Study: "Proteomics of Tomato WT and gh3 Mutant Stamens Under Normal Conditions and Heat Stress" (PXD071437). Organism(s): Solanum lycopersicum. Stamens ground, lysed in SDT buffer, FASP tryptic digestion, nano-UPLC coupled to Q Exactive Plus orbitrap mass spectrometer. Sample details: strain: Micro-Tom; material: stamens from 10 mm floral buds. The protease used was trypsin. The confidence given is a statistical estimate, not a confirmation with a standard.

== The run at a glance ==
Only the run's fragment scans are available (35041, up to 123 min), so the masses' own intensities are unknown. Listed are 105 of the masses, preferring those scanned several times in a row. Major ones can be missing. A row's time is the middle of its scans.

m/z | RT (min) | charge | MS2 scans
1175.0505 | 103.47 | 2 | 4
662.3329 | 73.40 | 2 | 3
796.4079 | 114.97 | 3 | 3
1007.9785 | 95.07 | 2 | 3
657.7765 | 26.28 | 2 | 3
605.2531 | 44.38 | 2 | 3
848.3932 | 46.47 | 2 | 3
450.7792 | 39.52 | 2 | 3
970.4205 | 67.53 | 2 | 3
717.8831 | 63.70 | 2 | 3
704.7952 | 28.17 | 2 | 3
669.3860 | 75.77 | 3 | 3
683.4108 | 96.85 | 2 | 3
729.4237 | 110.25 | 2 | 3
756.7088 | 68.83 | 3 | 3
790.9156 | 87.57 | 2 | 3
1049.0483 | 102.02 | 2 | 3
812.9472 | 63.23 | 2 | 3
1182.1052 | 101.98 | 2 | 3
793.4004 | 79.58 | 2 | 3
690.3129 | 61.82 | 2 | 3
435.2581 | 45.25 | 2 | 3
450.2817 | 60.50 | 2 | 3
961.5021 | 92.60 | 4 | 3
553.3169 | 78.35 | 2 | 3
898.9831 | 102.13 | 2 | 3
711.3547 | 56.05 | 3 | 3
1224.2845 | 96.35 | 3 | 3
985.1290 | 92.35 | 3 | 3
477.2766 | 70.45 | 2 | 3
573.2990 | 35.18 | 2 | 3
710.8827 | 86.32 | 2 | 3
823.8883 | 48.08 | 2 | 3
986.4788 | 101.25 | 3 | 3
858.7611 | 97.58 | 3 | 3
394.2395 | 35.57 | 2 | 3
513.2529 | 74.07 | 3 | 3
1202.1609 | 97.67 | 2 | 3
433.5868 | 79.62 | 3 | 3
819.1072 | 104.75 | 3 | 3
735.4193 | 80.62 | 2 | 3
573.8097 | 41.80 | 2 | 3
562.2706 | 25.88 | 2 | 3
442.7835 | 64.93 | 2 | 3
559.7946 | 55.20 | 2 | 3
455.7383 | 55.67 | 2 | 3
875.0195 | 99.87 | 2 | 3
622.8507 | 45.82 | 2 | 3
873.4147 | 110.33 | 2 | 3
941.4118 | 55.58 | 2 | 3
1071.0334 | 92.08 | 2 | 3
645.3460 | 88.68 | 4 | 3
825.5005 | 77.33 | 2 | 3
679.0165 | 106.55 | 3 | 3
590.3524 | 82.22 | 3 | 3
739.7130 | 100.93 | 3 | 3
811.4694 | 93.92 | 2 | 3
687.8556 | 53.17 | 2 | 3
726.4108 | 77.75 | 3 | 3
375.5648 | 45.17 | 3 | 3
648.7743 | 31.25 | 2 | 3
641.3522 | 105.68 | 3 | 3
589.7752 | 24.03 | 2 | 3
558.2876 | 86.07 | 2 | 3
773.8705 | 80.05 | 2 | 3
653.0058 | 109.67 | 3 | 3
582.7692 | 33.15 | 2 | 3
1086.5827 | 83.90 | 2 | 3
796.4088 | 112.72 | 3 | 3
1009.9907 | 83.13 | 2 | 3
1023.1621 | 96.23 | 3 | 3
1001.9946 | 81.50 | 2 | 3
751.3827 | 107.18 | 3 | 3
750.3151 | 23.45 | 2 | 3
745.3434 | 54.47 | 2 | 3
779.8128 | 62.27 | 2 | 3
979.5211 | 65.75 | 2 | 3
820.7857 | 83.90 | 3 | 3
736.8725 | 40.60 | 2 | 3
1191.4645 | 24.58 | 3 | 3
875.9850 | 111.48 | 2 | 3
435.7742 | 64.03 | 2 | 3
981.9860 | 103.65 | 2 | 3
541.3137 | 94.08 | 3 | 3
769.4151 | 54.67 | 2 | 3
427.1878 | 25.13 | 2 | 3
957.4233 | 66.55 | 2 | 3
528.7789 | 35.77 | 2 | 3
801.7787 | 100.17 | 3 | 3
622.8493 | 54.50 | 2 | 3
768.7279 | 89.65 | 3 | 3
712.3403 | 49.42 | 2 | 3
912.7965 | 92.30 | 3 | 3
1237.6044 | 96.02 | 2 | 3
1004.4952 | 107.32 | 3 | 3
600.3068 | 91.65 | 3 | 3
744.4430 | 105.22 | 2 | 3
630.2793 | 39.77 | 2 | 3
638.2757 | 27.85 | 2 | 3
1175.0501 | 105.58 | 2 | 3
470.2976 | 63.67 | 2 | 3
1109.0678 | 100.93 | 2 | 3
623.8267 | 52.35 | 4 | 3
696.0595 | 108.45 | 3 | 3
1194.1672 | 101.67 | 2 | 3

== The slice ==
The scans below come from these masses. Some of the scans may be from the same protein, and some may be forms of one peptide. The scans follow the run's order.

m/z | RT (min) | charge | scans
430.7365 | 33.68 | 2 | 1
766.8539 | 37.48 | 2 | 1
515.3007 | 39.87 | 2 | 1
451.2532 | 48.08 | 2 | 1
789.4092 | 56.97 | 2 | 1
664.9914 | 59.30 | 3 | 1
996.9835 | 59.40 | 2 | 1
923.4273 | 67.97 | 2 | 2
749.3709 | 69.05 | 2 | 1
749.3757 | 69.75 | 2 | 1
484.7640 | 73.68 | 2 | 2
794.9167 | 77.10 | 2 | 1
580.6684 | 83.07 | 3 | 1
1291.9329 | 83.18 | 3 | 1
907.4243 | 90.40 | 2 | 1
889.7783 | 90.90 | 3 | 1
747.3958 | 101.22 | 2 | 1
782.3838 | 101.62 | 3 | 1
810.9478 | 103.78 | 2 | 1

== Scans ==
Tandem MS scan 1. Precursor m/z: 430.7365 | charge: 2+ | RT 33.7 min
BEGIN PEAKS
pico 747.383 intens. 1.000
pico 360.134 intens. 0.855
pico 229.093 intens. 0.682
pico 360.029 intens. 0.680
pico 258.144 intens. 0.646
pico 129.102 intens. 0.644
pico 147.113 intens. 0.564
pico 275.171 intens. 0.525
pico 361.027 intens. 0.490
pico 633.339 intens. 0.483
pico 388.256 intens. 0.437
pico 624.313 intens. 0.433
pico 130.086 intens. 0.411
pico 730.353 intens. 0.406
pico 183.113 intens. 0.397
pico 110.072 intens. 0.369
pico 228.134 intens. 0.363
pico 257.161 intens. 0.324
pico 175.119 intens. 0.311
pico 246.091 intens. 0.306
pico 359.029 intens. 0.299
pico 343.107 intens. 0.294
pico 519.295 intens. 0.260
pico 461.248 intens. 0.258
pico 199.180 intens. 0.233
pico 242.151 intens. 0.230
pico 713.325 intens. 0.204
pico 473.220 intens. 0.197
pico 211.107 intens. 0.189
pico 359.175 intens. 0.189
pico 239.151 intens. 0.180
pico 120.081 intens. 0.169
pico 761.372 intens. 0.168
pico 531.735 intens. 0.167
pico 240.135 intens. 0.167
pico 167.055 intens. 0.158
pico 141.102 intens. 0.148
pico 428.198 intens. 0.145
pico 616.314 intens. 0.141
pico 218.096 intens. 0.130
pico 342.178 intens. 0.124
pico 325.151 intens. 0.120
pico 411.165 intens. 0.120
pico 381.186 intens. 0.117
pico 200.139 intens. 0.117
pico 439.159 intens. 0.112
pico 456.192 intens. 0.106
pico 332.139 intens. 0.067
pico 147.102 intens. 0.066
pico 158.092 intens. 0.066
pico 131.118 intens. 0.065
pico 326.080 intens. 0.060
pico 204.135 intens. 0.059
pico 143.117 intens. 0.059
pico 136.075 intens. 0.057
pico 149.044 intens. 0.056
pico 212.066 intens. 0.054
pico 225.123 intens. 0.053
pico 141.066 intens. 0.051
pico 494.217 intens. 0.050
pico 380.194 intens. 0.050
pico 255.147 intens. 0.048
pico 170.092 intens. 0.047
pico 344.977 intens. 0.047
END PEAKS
Assigned peaks:
- y1-H2O, 129.102
- y1-NH3, 130.086
- y1, 147.113
- a2, 200.139
- b2-NH3, 211.107
- b2, 228.134
- y2-H2O, 257.161
- y2-NH3, 258.144
- y2, 275.171
- b3-NH3, 325.151
- b3, 342.178
- int(NML), 359.175
- int(NNM), 360.134
- y3, 388.256
- b4-NH3, 456.192
- b4, 473.220
- y4, 519.295
- y5-NH3, 616.314
- y5, 633.339
- y6-NH3, 730.353
- y6, 747.383
Best hit: INNMLQK (99%)
Protein: Uncharacterized protein (LOC101264531, A0A3Q7H6Y1)

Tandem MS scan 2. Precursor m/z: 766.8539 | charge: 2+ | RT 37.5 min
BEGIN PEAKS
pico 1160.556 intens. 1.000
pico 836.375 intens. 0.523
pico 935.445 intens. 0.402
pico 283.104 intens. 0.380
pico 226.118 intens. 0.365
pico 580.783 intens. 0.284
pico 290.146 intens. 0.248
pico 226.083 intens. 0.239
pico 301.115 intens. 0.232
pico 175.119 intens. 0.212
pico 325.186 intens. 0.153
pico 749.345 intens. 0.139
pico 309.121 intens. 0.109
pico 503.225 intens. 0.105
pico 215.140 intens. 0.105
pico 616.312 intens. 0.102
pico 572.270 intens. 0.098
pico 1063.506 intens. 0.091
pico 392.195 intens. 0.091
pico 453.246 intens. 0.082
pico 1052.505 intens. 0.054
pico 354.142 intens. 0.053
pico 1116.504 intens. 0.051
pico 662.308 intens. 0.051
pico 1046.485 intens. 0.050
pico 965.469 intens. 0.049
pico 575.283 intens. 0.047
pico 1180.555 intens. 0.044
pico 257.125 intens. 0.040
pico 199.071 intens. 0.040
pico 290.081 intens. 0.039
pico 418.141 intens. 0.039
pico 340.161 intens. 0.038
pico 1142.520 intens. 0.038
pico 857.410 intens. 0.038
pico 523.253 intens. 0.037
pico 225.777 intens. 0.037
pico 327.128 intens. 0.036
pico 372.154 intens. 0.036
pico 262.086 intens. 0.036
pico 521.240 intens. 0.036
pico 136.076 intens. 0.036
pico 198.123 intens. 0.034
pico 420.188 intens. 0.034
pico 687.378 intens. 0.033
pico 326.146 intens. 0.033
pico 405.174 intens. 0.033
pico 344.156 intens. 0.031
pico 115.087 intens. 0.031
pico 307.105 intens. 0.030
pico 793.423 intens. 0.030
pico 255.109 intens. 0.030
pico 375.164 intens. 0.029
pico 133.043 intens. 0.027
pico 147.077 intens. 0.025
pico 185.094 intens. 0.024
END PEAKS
Assigned peaks:
- y1, 175.119
- int(PQ-CO), 198.123
- b2-H2O, 226.083
- int(PQ), 226.118
- b3-H2O, 283.104
- y2, 290.146
- b3, 301.115
- int(PQV), 325.186
- int(NGAP), 340.161
- a4, 344.156
- b4-H2O, 354.142
- b4, 372.154
- y3, 405.174
- y10-H2O++, 523.253
- y11-NH3++, 572.270
- y5, 575.283
- y11++, 580.783
- y6, 662.308
- y7, 749.345
- y8, 836.375
- y9, 935.445
- y10-NH3, 1046.485
- y10, 1063.506
- y11, 1160.556
Best hit: ENGAPQVSSSGLDDR picked at isotope +1 (99%)
Protein: Thioredoxin domain-containing protein (LOC101246589, A0A3Q7F5W7)

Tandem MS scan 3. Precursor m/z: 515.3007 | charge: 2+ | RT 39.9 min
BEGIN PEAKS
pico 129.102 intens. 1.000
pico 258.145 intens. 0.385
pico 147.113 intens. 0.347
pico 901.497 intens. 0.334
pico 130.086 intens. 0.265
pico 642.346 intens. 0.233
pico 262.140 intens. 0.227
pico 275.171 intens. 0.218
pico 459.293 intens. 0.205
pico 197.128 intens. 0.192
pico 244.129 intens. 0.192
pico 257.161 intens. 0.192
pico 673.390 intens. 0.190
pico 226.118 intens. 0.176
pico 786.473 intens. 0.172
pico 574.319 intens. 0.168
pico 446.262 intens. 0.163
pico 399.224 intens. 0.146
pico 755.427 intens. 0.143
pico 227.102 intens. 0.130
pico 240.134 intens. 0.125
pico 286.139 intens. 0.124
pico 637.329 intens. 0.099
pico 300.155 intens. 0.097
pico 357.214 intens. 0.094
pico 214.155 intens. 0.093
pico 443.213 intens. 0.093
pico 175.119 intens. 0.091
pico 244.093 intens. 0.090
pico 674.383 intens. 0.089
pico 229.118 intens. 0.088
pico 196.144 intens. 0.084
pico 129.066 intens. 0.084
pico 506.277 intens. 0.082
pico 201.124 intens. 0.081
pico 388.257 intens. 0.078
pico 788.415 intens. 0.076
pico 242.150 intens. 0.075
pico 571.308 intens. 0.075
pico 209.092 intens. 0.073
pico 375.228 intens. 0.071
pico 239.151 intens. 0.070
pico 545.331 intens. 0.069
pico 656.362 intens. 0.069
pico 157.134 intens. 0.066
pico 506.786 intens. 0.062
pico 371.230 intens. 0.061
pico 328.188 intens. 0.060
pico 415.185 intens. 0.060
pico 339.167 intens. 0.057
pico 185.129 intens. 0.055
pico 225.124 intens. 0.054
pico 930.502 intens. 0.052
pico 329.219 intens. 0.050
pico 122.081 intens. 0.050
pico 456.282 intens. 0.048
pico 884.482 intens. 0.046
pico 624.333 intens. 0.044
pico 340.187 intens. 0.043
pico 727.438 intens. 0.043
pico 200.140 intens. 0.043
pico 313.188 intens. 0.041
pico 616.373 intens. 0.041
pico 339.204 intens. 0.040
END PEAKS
Assigned peaks:
- y1-H2O, 129.102
- y1-NH3, 130.086
- y1, 147.113
- int(AI-CO), 157.134
- int(AI), 185.129
- int(DI-CO), 201.124
- int(IQ-CO), 214.155
- b2-H2O, 226.118
- b2-NH3, 227.102
- int(DI), 229.118
- int(IQ), 242.150
- b2, 244.129
- y2-H2O, 257.161
- y2-NH3, 258.145
- y2, 275.171
- int(VDA), 286.139
- int(DAI), 300.155
- int(AIQ), 313.188
- int(DIV), 328.188
- a3, 329.219
- b3-H2O, 339.204
- b3-NH3, 340.187
- b3, 357.214
- y3-NH3, 371.230
- y3, 388.257
- int(IVDA), 399.224
- int(DIVD), 443.213
- b4, 456.282
- y4, 459.293
- precursor-NH3++, 506.786
- b5, 571.308
- y5, 574.319
- b6-H2O, 624.333
- b6, 642.346
- y6-NH3, 656.362
- y6, 673.390
- a7, 727.438
- b7, 755.427
- y7, 786.473
- y8-NH3, 884.482
- y8, 901.497
Best hit: KDIVDAIQK (99%)
Protein: Uncharacterized protein (LOC101264531, A0A3Q7H6Y1)

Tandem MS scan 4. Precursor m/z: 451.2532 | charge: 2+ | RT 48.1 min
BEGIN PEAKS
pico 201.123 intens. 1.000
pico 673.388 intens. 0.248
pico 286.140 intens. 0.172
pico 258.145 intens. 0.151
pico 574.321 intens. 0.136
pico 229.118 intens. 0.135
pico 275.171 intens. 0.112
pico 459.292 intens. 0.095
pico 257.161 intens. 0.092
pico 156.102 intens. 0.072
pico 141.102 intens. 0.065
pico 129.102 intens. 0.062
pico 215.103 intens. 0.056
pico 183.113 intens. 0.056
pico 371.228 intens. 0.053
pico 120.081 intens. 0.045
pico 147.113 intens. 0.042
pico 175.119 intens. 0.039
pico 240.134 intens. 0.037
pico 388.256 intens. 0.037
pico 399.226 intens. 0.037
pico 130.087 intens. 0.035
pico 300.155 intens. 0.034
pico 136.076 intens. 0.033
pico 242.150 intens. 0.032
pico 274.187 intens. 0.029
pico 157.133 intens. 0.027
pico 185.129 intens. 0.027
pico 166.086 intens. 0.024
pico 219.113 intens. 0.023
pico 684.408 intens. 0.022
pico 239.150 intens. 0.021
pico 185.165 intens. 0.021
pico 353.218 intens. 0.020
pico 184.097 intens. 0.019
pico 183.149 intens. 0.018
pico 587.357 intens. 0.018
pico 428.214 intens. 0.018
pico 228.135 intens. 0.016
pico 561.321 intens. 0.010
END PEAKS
Compared with scan 3, the neutral mass is about 128.10 Da lighter. Shared peaks include that scan's y1, y2, y3, y4, y5 and y6. Shifted by that mass: scan 3's b3 to 229.118 (b2 here).
Assigned peaks:
- y1-H2O, 129.102
- y1-NH3, 130.087
- y1, 147.113
- int(AI-CO), 157.133
- int(AI), 185.129
- a2, 201.123
- int(VD), 215.103
- b2, 229.118
- int(IQ), 242.150
- y2-H2O, 257.161
- y2-NH3, 258.145
- y2, 275.171
- int(VDA), 286.140
- int(DAI), 300.155
- y3-NH3, 371.228
- y3, 388.256
- int(IVDA), 399.226
- int(DAIQ), 428.214
- y4, 459.292
- y5, 574.321
- y6, 673.388
Best hit: DIVDAIQK (98%)
Protein: Uncharacterized protein (LOC101264531, A0A3Q7H6Y1)

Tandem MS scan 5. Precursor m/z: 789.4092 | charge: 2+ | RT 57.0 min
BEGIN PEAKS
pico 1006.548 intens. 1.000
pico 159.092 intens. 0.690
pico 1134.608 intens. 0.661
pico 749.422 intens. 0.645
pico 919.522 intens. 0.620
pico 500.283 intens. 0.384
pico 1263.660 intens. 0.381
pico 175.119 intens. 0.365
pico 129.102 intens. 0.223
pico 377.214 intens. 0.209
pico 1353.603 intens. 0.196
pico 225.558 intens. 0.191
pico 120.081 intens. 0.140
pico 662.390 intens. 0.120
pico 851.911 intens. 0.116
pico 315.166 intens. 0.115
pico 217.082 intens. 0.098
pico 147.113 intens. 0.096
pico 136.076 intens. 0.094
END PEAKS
Assigned peaks:
- y1, 175.119
- int(SE), 217.082
- b4, 315.166
- y3, 377.214
- y6, 662.390
- y7, 749.422
- y9, 919.522
- y10, 1006.548
- y11, 1134.608
- y12, 1263.660
Best hit: GGISEQSGLSTALTTR (99%)
Protein: Thioredoxin domain-containing protein (LOC101246589, A0A3Q7F5W7)

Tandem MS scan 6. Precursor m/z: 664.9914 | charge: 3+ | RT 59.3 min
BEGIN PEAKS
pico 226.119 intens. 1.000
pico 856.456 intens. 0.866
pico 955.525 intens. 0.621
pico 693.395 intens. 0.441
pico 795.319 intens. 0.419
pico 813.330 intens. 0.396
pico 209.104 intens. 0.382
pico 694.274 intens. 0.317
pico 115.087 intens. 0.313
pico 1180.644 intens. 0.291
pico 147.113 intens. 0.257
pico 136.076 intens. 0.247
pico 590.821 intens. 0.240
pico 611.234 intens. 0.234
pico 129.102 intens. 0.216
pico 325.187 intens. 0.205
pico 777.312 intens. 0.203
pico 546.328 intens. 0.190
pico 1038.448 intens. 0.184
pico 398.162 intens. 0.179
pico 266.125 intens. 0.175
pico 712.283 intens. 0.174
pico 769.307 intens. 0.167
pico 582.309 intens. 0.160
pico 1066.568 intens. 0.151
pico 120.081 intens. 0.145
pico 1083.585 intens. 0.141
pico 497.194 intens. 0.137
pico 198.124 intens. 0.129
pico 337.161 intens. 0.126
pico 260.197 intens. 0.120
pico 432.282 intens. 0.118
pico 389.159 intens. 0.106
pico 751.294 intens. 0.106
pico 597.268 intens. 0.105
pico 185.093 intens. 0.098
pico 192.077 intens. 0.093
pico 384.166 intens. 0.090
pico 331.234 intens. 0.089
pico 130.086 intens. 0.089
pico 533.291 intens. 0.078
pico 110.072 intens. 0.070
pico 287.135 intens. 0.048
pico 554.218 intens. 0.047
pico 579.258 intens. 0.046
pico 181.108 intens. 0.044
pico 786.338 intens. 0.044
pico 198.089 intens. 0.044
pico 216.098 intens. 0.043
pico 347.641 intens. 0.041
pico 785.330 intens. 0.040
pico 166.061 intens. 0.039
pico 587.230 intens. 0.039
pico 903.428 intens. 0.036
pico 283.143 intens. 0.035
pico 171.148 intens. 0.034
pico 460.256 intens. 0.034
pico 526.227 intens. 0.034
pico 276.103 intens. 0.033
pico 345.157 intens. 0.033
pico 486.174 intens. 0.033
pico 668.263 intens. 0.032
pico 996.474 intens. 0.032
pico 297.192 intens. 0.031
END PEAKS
Assigned peaks:
- H immonium, 110.072
- F immonium, 120.081
- y1-H2O, 129.102
- y1-NH3, 130.086
- Y immonium, 136.076
- y1, 147.113
- a2, 181.108
- int(NT-H2O), 198.089
- int(PQ-CO), 198.124
- b2, 209.104
- int(NT), 216.098
- int(PQ), 226.119
- y2, 260.197
- b3, 266.125
- int(NTA), 287.135
- int(PQV), 325.187
- y3, 331.234
- b4, 337.161
- b8-H2O++, 347.641
- b9-H2O++, 398.162
- y4, 432.282
- b5, 497.194
- int(YFNT), 526.227
- y9-H2O++, 533.291
- y5, 546.328
- b6, 554.218
- y10-NH3++, 582.309
- y10++, 590.821
- b7, 611.234
- y6, 693.395
- b8-H2O, 694.274
- b8, 712.283
- b9-H2O, 795.319
- b9, 813.330
- y7, 856.456
- y8, 955.525
- b11, 1038.448
- y9, 1083.585
- y10, 1180.644
Best hit: AHGAC[Carbamidomethyl]GGTTPQVYFNTAIK (99%)
Protein: Uncharacterized protein (LOC101264531, A0A3Q7H6Y1)

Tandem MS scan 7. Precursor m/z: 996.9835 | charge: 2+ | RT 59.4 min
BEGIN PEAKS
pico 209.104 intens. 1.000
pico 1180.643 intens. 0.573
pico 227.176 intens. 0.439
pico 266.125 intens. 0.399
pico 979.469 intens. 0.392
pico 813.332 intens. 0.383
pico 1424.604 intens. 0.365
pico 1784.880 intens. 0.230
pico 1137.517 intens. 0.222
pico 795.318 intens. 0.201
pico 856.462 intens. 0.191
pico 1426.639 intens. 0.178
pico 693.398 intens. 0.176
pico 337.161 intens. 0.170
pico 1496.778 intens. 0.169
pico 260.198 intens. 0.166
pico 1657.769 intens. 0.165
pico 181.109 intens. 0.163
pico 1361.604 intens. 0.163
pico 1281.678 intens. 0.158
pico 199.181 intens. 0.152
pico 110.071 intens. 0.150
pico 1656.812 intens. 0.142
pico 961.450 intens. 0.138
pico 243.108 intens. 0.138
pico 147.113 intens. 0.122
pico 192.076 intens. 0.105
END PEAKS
Same neutral mass as scan 6, in a different charge state and at about the same time. Recurring here: that scan's b3, b4, b9, y1, y2, y6, y7 and y10.
Assigned peaks:
- H immonium, 110.071
- y1, 147.113
- a2, 181.109
- b2, 209.104
- y2, 260.198
- b3, 266.125
- b4, 337.161
- y6, 693.398
- b9-H2O, 795.318
- b9, 813.332
- y7, 856.462
- b12, 1137.517
- y10, 1180.643
- y11, 1281.678
- y14, 1496.778
- y15, 1656.812
- y17, 1784.880
Best hit: AHGAC[Carbamidomethyl]GGTTPQVYFNTAIK (99%)
Protein: Uncharacterized protein (LOC101264531, A0A3Q7H6Y1)

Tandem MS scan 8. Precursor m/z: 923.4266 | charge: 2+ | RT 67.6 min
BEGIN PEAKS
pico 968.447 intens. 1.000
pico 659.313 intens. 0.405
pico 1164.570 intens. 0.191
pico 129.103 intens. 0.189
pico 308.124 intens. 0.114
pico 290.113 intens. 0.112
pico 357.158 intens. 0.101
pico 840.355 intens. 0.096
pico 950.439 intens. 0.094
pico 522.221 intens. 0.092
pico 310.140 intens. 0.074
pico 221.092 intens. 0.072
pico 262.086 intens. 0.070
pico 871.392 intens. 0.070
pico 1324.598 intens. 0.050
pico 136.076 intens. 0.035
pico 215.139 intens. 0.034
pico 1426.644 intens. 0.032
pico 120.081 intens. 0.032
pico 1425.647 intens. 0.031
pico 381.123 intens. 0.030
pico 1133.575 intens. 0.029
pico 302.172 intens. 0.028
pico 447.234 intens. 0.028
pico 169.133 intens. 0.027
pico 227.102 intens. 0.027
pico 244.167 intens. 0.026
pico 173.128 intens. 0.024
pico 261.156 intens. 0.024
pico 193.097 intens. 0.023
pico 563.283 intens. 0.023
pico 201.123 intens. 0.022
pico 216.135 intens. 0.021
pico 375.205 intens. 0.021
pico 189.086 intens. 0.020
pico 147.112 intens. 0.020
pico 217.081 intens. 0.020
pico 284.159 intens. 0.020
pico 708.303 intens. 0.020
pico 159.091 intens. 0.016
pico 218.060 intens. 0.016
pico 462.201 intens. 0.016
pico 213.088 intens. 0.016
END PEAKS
Assigned peaks:
- y1-H2O, 129.103
- Y immonium, 136.076
- y1, 147.112
- W immonium, 159.091
- int(SI-CO), 173.128
- a2, 193.097
- int(SI), 201.123
- int(PD), 213.088
- int(IT), 215.139
- b2, 221.092
- y2, 261.156
- int(TC[Carbamidomethyl]), 262.086
- int(SIT-H2O), 284.159
- b3-H2O, 290.113
- int(SIT), 302.172
- b3, 308.124
- int(PPD), 310.140
- int(C[Carbamidomethyl]PV), 357.158
- y3, 447.234
- int(SITC[Carbamidomethyl]), 462.201
- int(PPDPD), 522.221
- y5, 659.313
- y7, 871.392
- y8-H2O, 950.439
- y8, 968.447
- y10, 1164.570
- y11, 1324.598
- y12, 1425.647
- y12 M+1, 1426.644
Best hit: GYSITC[Carbamidomethyl]PVPPDPDWNK (99%)
Protein: Uncharacterized protein (LOC101264531, A0A3Q7H6Y1)

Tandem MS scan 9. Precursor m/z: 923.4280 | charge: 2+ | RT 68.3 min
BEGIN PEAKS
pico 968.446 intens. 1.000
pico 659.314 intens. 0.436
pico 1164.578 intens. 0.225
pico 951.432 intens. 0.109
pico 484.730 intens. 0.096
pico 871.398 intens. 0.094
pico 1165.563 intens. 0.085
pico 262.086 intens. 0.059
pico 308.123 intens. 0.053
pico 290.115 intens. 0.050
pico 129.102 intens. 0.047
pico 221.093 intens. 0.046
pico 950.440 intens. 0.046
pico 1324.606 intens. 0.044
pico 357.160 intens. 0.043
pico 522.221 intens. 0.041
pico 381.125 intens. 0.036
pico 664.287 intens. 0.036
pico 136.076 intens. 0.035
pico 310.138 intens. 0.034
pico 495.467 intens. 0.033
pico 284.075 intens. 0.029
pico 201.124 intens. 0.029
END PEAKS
The same precursor as scan 8. The peaks in common include that scan's b2, b3, y5, y7, y8, y10 and y11.
Assigned peaks:
- y1-H2O, 129.102
- Y immonium, 136.076
- int(SI), 201.124
- b2, 221.093
- int(TC[Carbamidomethyl]), 262.086
- b3-H2O, 290.115
- b3, 308.123
- int(C[Carbamidomethyl]PV), 357.160
- y8++, 484.730
- int(PPDPD), 522.221
- y5, 659.314
- b6-H2O, 664.287
- y7, 871.398
- y8-H2O, 950.440
- y8-NH3, 951.432
- y8, 968.446
- y10, 1164.578
- y11, 1324.606
Best hit: GYSITC[Carbamidomethyl]PVPPDPDWNK (90%)
Protein: Uncharacterized protein (LOC101264531, A0A3Q7H6Y1)

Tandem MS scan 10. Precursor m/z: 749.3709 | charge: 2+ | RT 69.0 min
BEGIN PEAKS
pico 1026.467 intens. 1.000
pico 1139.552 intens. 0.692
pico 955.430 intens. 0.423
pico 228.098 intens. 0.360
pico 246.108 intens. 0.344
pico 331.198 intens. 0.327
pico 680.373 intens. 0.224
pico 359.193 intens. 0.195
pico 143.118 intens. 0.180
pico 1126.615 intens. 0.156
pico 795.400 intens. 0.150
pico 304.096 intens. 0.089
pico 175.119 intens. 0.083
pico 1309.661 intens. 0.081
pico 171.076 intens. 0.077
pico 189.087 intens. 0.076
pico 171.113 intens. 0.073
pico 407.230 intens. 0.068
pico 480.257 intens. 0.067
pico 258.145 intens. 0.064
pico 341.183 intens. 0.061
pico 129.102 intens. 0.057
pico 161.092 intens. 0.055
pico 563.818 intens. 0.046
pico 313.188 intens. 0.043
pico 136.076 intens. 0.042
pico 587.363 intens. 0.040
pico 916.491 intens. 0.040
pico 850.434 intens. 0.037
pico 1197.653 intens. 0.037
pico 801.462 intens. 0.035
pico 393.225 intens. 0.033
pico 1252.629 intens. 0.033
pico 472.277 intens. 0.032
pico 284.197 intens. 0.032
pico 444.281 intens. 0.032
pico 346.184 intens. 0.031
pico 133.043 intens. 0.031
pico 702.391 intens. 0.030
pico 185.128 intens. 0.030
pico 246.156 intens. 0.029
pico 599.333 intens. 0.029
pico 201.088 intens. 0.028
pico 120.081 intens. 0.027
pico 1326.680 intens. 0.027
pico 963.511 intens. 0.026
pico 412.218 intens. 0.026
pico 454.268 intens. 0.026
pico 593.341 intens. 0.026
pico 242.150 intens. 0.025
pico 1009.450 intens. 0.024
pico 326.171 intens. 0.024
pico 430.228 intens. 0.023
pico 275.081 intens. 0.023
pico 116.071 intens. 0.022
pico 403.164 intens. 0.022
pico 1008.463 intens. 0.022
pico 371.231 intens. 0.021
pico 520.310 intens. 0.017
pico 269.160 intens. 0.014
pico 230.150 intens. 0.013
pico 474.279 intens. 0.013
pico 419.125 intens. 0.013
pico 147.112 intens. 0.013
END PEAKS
Assigned peaks:
- F immonium, 120.081
- C(cam) immonium, 133.043
- int(GI-CO), 143.118
- a2, 161.092
- b2-H2O, 171.076
- int(GI), 171.113
- y1, 175.119
- int(IA), 185.128
- b2, 189.087
- b3-H2O, 228.098
- b3, 246.108
- y2, 246.156
- int(SGI), 258.145
- int(GII), 284.197
- a4, 331.198
- b4-H2O, 341.183
- b4, 359.193
- int(SGII), 371.231
- y3, 393.225
- a5, 444.281
- b5-H2O, 454.268
- b5, 472.277
- y4, 480.257
- y5, 593.341
- y6, 680.373
- y7, 795.400
- y8, 955.430
- y9-H2O, 1008.463
- y9-NH3, 1009.450
- y9, 1026.467
- y10, 1139.552
- y11, 1252.629
- y12, 1309.661
Best hit: TSGIIAC[Carbamidomethyl]DSLSFAR (99%)
Protein: Uncharacterized protein (LOC101264531, A0A3Q7H6Y1)

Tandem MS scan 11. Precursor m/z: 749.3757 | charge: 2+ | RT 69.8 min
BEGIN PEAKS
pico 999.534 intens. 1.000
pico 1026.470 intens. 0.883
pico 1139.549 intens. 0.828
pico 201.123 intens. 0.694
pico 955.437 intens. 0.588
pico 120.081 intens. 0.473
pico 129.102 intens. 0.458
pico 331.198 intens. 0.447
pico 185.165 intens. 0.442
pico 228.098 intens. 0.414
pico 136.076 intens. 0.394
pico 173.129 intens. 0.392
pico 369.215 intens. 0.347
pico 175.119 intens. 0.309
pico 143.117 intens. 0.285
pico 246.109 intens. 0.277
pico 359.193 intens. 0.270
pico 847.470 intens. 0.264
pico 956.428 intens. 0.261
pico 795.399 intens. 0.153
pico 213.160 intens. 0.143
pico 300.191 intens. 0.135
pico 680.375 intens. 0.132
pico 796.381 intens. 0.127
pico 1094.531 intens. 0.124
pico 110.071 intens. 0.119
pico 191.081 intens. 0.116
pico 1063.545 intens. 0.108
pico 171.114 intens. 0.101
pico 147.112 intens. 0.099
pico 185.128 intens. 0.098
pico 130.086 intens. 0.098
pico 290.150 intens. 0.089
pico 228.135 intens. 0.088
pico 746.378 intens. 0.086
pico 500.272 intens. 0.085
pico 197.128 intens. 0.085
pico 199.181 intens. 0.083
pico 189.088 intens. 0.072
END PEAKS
The same precursor as scan 10. Recurring here: that scan's b3, b4, y1, y6, y7, y8, y9 and y10.
Assigned peaks:
- F immonium, 120.081
- y1, 175.119
- b2, 189.088
- b3-H2O, 228.098
- b3, 246.109
- a4, 331.198
- b4, 359.193
- y6, 680.375
- y7, 795.399
- y8, 955.437
- y9, 1026.470
- y10, 1139.549
Best hit: TSGIIAC[Carbamidomethyl]DSLSFAR (99%)
Protein: Uncharacterized protein (LOC101264531, A0A3Q7H6Y1)

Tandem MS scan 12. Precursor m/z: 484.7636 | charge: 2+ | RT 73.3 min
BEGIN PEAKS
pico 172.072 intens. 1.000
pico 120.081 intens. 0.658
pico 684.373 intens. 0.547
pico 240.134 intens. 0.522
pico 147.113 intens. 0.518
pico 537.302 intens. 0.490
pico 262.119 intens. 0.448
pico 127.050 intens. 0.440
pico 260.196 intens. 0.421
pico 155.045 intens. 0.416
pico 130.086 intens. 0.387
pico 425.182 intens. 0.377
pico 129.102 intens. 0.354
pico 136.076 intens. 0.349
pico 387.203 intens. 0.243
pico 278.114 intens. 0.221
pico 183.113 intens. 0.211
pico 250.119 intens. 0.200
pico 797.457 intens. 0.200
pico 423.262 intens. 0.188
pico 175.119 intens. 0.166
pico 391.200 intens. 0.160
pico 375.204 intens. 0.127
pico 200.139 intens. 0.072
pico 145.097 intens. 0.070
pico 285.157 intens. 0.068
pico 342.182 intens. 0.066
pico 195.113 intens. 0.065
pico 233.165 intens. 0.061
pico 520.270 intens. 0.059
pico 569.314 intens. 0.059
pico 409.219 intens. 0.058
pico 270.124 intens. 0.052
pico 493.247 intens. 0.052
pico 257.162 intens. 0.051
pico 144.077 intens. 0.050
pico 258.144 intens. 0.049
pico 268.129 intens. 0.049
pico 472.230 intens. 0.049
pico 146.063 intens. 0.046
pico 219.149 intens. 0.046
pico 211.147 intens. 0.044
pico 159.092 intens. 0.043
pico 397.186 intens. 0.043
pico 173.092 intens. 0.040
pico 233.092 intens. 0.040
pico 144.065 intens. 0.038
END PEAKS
Assigned peaks:
- F immonium, 120.081
- y1-H2O, 129.102
- y1-NH3, 130.086
- Y immonium, 136.076
- a2, 144.077
- y1, 147.113
- b2-NH3, 155.045
- b2, 172.072
- int(NY-CO), 250.119
- a3, 257.162
- y2, 260.196
- int(FN), 262.119
- b3-NH3, 268.129
- int(NY), 278.114
- b3, 285.157
- int(NLF), 375.204
- int(NYL), 391.200
- y3, 423.262
- int(FNY), 425.182
- y4-NH3, 520.270
- y4, 537.302
- y5, 684.373
- y6, 797.457
Best hit: GNLFNYLK (99%)
Protein: Uncharacterized protein (LOC101264531, A0A3Q7H6Y1)

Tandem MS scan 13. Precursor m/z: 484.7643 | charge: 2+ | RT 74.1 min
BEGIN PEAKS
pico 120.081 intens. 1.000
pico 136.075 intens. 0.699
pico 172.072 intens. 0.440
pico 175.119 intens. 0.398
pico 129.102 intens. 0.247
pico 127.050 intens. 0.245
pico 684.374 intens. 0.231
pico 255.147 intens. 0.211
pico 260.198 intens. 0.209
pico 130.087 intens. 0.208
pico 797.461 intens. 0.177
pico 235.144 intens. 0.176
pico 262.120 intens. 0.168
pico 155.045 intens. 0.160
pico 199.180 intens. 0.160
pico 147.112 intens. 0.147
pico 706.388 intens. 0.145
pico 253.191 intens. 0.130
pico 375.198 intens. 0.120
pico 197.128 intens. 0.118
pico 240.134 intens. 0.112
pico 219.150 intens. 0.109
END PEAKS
The same precursor as scan 12. The peaks in common include scan 12's b2, y1, y2, y5 and y6.
Assigned peaks:
- F immonium, 120.081
- y1-H2O, 129.102
- y1-NH3, 130.087
- Y immonium, 136.075
- y1, 147.112
- b2-NH3, 155.045
- b2, 172.072
- y2, 260.198
- int(FN), 262.120
- y5, 684.374
- y6, 797.461
Best hit: GNLFNYLK (99%)
Protein: Uncharacterized protein (LOC101264531, A0A3Q7H6Y1)

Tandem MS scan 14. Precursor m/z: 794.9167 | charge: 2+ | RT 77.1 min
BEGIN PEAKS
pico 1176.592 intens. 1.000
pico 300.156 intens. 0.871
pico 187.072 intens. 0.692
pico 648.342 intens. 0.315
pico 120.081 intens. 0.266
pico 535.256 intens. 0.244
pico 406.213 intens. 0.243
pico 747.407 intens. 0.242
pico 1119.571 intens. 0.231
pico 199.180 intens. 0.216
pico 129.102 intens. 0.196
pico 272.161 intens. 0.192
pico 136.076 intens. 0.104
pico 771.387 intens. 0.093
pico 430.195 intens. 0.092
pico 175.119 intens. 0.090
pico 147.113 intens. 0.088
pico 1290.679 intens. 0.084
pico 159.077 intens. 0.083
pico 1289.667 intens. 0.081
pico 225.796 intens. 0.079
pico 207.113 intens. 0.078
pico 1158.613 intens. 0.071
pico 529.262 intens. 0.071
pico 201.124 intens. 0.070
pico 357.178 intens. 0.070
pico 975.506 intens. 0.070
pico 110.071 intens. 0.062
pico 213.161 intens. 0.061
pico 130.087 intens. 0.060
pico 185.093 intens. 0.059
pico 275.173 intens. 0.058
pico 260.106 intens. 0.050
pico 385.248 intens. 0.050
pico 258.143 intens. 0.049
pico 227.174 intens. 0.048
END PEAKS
Assigned peaks:
- y1-H2O, 129.102
- y1-NH3, 130.087
- y1, 147.113
- a2, 159.077
- b2, 187.072
- int(LI-CO), 199.180
- int(IV), 213.161
- int(LI), 227.174
- y2-NH3, 258.143
- int(MQ), 260.106
- a3, 272.161
- y2, 275.173
- b3, 300.156
- y3, 406.213
- y4, 535.256
- y5, 648.342
- y6, 747.407
- y10, 1119.571
- y11, 1176.592
- y12, 1289.667
- y12 M+1, 1290.679
Best hit: GELIGGSDIVLEMQK (99%)
Protein: Thioredoxin domain-containing protein (LOC101246589, A0A3Q7F5W7)

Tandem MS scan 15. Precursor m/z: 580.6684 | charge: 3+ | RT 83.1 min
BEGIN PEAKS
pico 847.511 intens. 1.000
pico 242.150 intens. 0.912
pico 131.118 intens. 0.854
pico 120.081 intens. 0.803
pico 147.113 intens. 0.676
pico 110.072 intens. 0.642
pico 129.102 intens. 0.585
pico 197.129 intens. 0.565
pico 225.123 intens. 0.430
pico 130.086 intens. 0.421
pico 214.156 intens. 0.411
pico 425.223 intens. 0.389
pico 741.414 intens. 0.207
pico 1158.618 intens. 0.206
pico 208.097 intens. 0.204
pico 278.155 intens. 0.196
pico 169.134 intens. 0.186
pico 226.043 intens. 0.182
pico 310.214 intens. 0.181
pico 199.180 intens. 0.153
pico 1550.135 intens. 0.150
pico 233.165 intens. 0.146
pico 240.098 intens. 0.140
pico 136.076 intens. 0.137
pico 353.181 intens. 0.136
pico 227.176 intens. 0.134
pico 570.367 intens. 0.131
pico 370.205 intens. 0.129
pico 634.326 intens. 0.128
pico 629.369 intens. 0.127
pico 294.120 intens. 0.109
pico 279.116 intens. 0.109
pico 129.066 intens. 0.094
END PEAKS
Assigned peaks:
- H immonium, 110.072
- F immonium, 120.081
- y1-H2O, 129.102
- y1-NH3, 130.086
- y1, 147.113
- int(PV-CO), 169.134
- int(PV), 197.129
- int(LL-CO), 199.180
- a2, 214.156
- b2-NH3, 225.123
- int(LL), 227.176
- b2, 242.150
- y2, 278.155
- int(FM), 279.116
- int(PVL), 310.214
- b3-NH3, 353.181
- b3, 370.205
- y3, 425.223
- int(PVLLF), 570.367
- y13-NH3++, 741.414
- y7, 847.511
- y10, 1158.618
Best hit: LQQLVSSHPVLLFMK (99%)
Protein: Thioredoxin domain-containing protein (LOC101246589, A0A3Q7F5W7)

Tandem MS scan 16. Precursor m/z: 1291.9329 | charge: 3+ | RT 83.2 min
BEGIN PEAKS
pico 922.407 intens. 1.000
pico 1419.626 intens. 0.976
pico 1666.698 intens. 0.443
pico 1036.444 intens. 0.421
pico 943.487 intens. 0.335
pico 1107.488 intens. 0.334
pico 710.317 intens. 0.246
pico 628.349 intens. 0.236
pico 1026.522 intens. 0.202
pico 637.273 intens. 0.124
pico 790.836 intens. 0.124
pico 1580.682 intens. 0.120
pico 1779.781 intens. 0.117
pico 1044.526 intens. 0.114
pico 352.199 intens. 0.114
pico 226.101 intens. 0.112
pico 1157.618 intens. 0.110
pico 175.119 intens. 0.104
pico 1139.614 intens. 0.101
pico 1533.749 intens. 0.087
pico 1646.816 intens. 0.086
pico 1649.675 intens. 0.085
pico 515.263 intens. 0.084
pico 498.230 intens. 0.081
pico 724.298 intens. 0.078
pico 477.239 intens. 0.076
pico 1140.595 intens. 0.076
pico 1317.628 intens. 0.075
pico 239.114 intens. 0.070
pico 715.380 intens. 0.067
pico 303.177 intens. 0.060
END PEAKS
Assigned peaks:
- y1, 175.119
- b2, 239.114
- y3, 303.177
- b3, 352.199
- y5, 477.239
- int(PSQAN), 498.230
- b4, 515.263
- b5, 628.349
- y6, 637.273
- y14++, 710.317
- b6, 715.380
- y7, 724.298
- y9, 922.407
- b8, 943.487
- b9-H2O, 1026.522
- y10, 1036.444
- b9, 1044.526
- y11, 1107.488
- b10-H2O, 1139.614
- b10, 1157.618
- y14, 1419.626
- y16-NH3, 1649.675
- y16, 1666.698
- y17, 1779.781
Best hit: THIYLSEVTLC[Carbamidomethyl]TNLGGTSFISC[Carbamidomethyl]PSQANPTSC[Carbamidomethyl]SSGAR (99%)
Protein: Uncharacterized protein (LOC101264531, A0A3Q7H6Y1)

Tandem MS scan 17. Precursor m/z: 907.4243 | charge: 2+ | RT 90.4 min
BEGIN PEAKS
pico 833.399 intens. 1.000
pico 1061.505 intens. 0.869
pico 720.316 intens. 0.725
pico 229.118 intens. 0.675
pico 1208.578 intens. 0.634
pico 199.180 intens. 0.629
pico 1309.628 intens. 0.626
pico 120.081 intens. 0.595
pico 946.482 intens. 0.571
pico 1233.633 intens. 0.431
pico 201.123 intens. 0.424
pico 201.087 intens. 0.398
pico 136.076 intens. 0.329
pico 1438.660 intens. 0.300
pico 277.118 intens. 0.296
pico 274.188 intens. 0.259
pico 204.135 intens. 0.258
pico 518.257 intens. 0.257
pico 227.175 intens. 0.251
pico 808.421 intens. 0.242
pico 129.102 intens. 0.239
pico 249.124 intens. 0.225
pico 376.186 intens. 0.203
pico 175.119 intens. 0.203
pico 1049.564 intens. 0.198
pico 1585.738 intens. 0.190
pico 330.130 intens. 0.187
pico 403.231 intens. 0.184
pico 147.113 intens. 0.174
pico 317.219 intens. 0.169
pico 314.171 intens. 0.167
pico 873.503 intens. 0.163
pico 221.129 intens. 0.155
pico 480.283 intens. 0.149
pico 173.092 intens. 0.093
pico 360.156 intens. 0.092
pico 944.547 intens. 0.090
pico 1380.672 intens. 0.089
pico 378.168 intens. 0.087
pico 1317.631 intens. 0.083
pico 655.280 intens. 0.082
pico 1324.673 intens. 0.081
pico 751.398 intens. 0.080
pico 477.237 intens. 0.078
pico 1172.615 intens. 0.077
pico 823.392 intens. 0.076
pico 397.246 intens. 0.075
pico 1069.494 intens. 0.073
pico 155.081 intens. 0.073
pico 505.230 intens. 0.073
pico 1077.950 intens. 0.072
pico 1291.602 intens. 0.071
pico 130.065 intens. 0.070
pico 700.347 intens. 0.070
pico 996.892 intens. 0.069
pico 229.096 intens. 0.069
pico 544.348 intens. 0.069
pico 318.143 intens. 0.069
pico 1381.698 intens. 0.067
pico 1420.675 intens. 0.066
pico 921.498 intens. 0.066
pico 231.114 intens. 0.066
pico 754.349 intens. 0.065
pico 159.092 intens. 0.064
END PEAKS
Assigned peaks:
- F immonium, 120.081
- y1, 175.119
- int(IL-CO), 199.180
- a2, 201.123
- int(TF-CO), 221.129
- int(IL), 227.175
- b2, 229.118
- int(TF-H2O), 231.114
- int(TF), 249.124
- y2, 274.188
- int(EF), 277.118
- int(FET-H2O), 360.156
- b3, 376.186
- int(FET), 378.168
- y3, 403.231
- a4, 477.237
- b4, 505.230
- y4, 518.257
- y6, 720.316
- y7, 833.399
- y8, 946.482
- y9, 1061.505
- y10, 1208.578
- y11, 1309.628
- y12, 1438.660
- y13, 1585.738
Best hit: VEFETFDILSDDEVR (99%)
Protein: Thioredoxin domain-containing protein (LOC101246589, A0A3Q7F5W7)

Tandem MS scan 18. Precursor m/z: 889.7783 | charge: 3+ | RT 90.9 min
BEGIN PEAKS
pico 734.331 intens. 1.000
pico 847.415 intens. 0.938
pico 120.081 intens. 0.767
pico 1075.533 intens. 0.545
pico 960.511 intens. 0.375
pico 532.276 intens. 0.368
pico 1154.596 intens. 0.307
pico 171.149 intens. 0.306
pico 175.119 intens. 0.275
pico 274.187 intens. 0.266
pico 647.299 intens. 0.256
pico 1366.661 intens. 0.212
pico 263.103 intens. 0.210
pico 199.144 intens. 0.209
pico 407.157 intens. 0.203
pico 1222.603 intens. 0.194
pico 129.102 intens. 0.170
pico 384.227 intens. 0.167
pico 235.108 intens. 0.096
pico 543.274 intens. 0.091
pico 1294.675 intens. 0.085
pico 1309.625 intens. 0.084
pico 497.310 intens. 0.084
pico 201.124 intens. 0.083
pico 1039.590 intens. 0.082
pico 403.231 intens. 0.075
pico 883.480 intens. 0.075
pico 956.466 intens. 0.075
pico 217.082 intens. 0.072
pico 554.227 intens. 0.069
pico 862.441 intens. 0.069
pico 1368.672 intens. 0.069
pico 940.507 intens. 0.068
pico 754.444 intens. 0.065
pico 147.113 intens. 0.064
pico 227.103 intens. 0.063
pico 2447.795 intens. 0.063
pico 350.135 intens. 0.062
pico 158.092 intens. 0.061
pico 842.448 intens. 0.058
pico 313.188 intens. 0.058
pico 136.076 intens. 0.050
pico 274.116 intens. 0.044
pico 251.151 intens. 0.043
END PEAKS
Assigned peaks:
- F immonium, 120.081
- y1-NH3, 158.092
- a2, 171.149
- y1, 175.119
- b2, 199.144
- int(LS), 201.124
- int(SF), 235.108
- int(DF), 263.103
- y2, 274.187
- b3, 313.188
- int(SFD), 350.135
- b4, 384.227
- y3, 403.231
- int(DFGS), 407.157
- b5, 497.310
- y4, 532.276
- y5, 647.299
- y6, 734.331
- b7, 754.444
- y7, 847.415
- b8, 883.480
- b9, 940.507
- y8, 960.511
- b10, 1039.590
- y9, 1075.533
- b11, 1154.596
- y10, 1222.603
- y11, 1309.625
- y12, 1366.661
Best hit: VVNALKEEGVDFGSFDILSDEEVR (99%)
Protein: Thioredoxin domain-containing protein (LOC101246589, A0A3Q7F5W7)

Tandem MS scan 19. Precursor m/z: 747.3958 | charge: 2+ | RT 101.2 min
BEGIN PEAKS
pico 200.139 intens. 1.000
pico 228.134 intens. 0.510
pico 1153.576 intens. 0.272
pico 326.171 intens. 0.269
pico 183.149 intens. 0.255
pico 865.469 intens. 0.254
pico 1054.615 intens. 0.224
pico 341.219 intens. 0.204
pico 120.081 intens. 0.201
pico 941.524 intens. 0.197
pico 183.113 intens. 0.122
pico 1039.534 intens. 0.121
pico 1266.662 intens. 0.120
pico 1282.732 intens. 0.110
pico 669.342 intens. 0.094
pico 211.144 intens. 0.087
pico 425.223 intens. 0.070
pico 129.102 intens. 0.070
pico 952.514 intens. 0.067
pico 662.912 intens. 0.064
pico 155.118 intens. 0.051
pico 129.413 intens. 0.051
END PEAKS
Assigned peaks:
- F immonium, 120.081
- y1-H2O, 129.102
- a2, 200.139
- b2, 228.134
- b3, 341.219
- y3, 425.223
- y5, 669.342
- y7, 865.469
- y9, 1039.534
- y10, 1153.576
- y11, 1266.662
Best hit: NLLNSSPVMLFMK (99%)
Protein: Thioredoxin domain-containing protein (LOC101246589, A0A3Q7F5W7)

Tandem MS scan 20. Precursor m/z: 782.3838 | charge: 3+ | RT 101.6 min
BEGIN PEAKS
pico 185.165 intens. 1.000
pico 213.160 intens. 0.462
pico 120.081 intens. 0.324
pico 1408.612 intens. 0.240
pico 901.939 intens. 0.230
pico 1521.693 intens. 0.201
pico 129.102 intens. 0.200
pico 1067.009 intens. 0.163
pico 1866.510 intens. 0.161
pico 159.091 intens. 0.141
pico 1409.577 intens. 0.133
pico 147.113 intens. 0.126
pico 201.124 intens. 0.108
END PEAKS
Assigned peaks:
- F immonium, 120.081
- y1-H2O, 129.102
- y1, 147.113
- W immonium, 159.091
- a2, 185.165
- b2, 213.160
- y15++, 901.939
- y11, 1408.612
- y12, 1521.693
Best hit: IVADGSPAILHFWASWC[Carbamidomethyl]EASK (90%)
Protein: Thioredoxin domain-containing protein (LOC101246589, A0A3Q7F5W7)

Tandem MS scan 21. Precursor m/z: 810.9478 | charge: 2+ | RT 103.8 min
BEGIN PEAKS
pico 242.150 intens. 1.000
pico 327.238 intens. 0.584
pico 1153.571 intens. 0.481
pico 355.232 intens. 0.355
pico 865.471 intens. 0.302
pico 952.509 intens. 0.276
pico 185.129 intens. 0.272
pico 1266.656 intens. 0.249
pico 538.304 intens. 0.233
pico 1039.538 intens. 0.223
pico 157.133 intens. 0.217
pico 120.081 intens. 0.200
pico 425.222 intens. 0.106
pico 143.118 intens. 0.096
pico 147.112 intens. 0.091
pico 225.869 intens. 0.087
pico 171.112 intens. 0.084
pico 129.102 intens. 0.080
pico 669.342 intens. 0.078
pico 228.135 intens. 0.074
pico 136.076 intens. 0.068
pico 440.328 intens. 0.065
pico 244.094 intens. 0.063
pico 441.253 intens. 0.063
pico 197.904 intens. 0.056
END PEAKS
Assigned peaks:
- F immonium, 120.081
- y1-H2O, 129.102
- int(GL-CO), 143.118
- y1, 147.112
- a2, 157.133
- int(GL), 171.112
- b2, 185.129
- int(IN), 228.135
- b3, 242.150
- a4, 327.238
- b4, 355.232
- y3, 425.222
- int(PVML), 441.253
- y4, 538.304
- y5, 669.342
- y7, 865.471
- y8, 952.509
- y9, 1039.538
- y10, 1153.571
- y11, 1266.656
Best hit: LAGLINSSPVMLFMK (99%)
Protein: Thioredoxin domain-containing protein (LOC101246589, A0A3Q7F5W7)

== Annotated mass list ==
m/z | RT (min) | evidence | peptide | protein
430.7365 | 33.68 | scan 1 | INNMLQK | Uncharacterized protein (A0A3Q7H6Y1)
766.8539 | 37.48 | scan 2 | ENGAPQVSSSGLDDR picked at isotope +1 | Thioredoxin domain-containing protein (A0A3Q7F5W7)
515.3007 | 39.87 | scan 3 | KDIVDAIQK | Uncharacterized protein (A0A3Q7H6Y1)
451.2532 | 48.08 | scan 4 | DIVDAIQK | Uncharacterized protein (A0A3Q7H6Y1)
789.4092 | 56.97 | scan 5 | GGISEQSGLSTALTTR | Thioredoxin domain-containing protein (A0A3Q7F5W7)
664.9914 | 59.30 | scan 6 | AHGAC[Carbamidomethyl]GGTTPQVYFNTAIK | Uncharacterized protein (A0A3Q7H6Y1)
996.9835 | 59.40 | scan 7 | AHGAC[Carbamidomethyl]GGTTPQVYFNTAIK | Uncharacterized protein (A0A3Q7H6Y1)
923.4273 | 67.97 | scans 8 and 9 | GYSITC[Carbamidomethyl]PVPPDPDWNK | Uncharacterized protein (A0A3Q7H6Y1)
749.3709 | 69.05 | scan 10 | TSGIIAC[Carbamidomethyl]DSLSFAR | Uncharacterized protein (A0A3Q7H6Y1)
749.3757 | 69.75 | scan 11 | TSGIIAC[Carbamidomethyl]DSLSFAR | Uncharacterized protein (A0A3Q7H6Y1)
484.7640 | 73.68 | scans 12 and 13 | GNLFNYLK | Uncharacterized protein (A0A3Q7H6Y1)
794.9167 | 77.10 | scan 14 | GELIGGSDIVLEMQK | Thioredoxin domain-containing protein (A0A3Q7F5W7)
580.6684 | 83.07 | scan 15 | LQQLVSSHPVLLFMK | Thioredoxin domain-containing protein (A0A3Q7F5W7)
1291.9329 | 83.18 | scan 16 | THIYLSEVTLC[Carbamidomethyl]TNLGGTSFISC[Carbamidomethyl]PSQANPTSC[Carbamidomethyl]SSGAR | Uncharacterized protein (A0A3Q7H6Y1)
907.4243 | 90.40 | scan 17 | VEFETFDILSDDEVR | Thioredoxin domain-containing protein (A0A3Q7F5W7)
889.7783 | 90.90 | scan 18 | VVNALKEEGVDFGSFDILSDEEVR | Thioredoxin domain-containing protein (A0A3Q7F5W7)
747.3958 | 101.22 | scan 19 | NLLNSSPVMLFMK | Thioredoxin domain-containing protein (A0A3Q7F5W7)
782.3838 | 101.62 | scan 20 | IVADGSPAILHFWASWC[Carbamidomethyl]EASK | Thioredoxin domain-containing protein (A0A3Q7F5W7)
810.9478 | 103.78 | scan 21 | LAGLINSSPVMLFMK | Thioredoxin domain-containing protein (A0A3Q7F5W7)

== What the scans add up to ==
- Scans 1, 3, 4, 6, 7, 8, 9, 10, 11, 12, 13 and 16: 8 peptides of Uncharacterized protein (LOC101264531, A0A3Q7H6Y1). These scans cover residues 73-88, 121-177 and 199-234 of its 243 residues.
- Scans 2, 5, 14, 15, 17, 18, 19, 20 and 21: 9 peptides of Thioredoxin domain-containing protein (LOC101246589, A0A3Q7F5W7). These scans cover residues 19-39, 140-154, 159-173, 274-304, 327-341, 360-374, 399-411 and 425-448 of its 491 residues.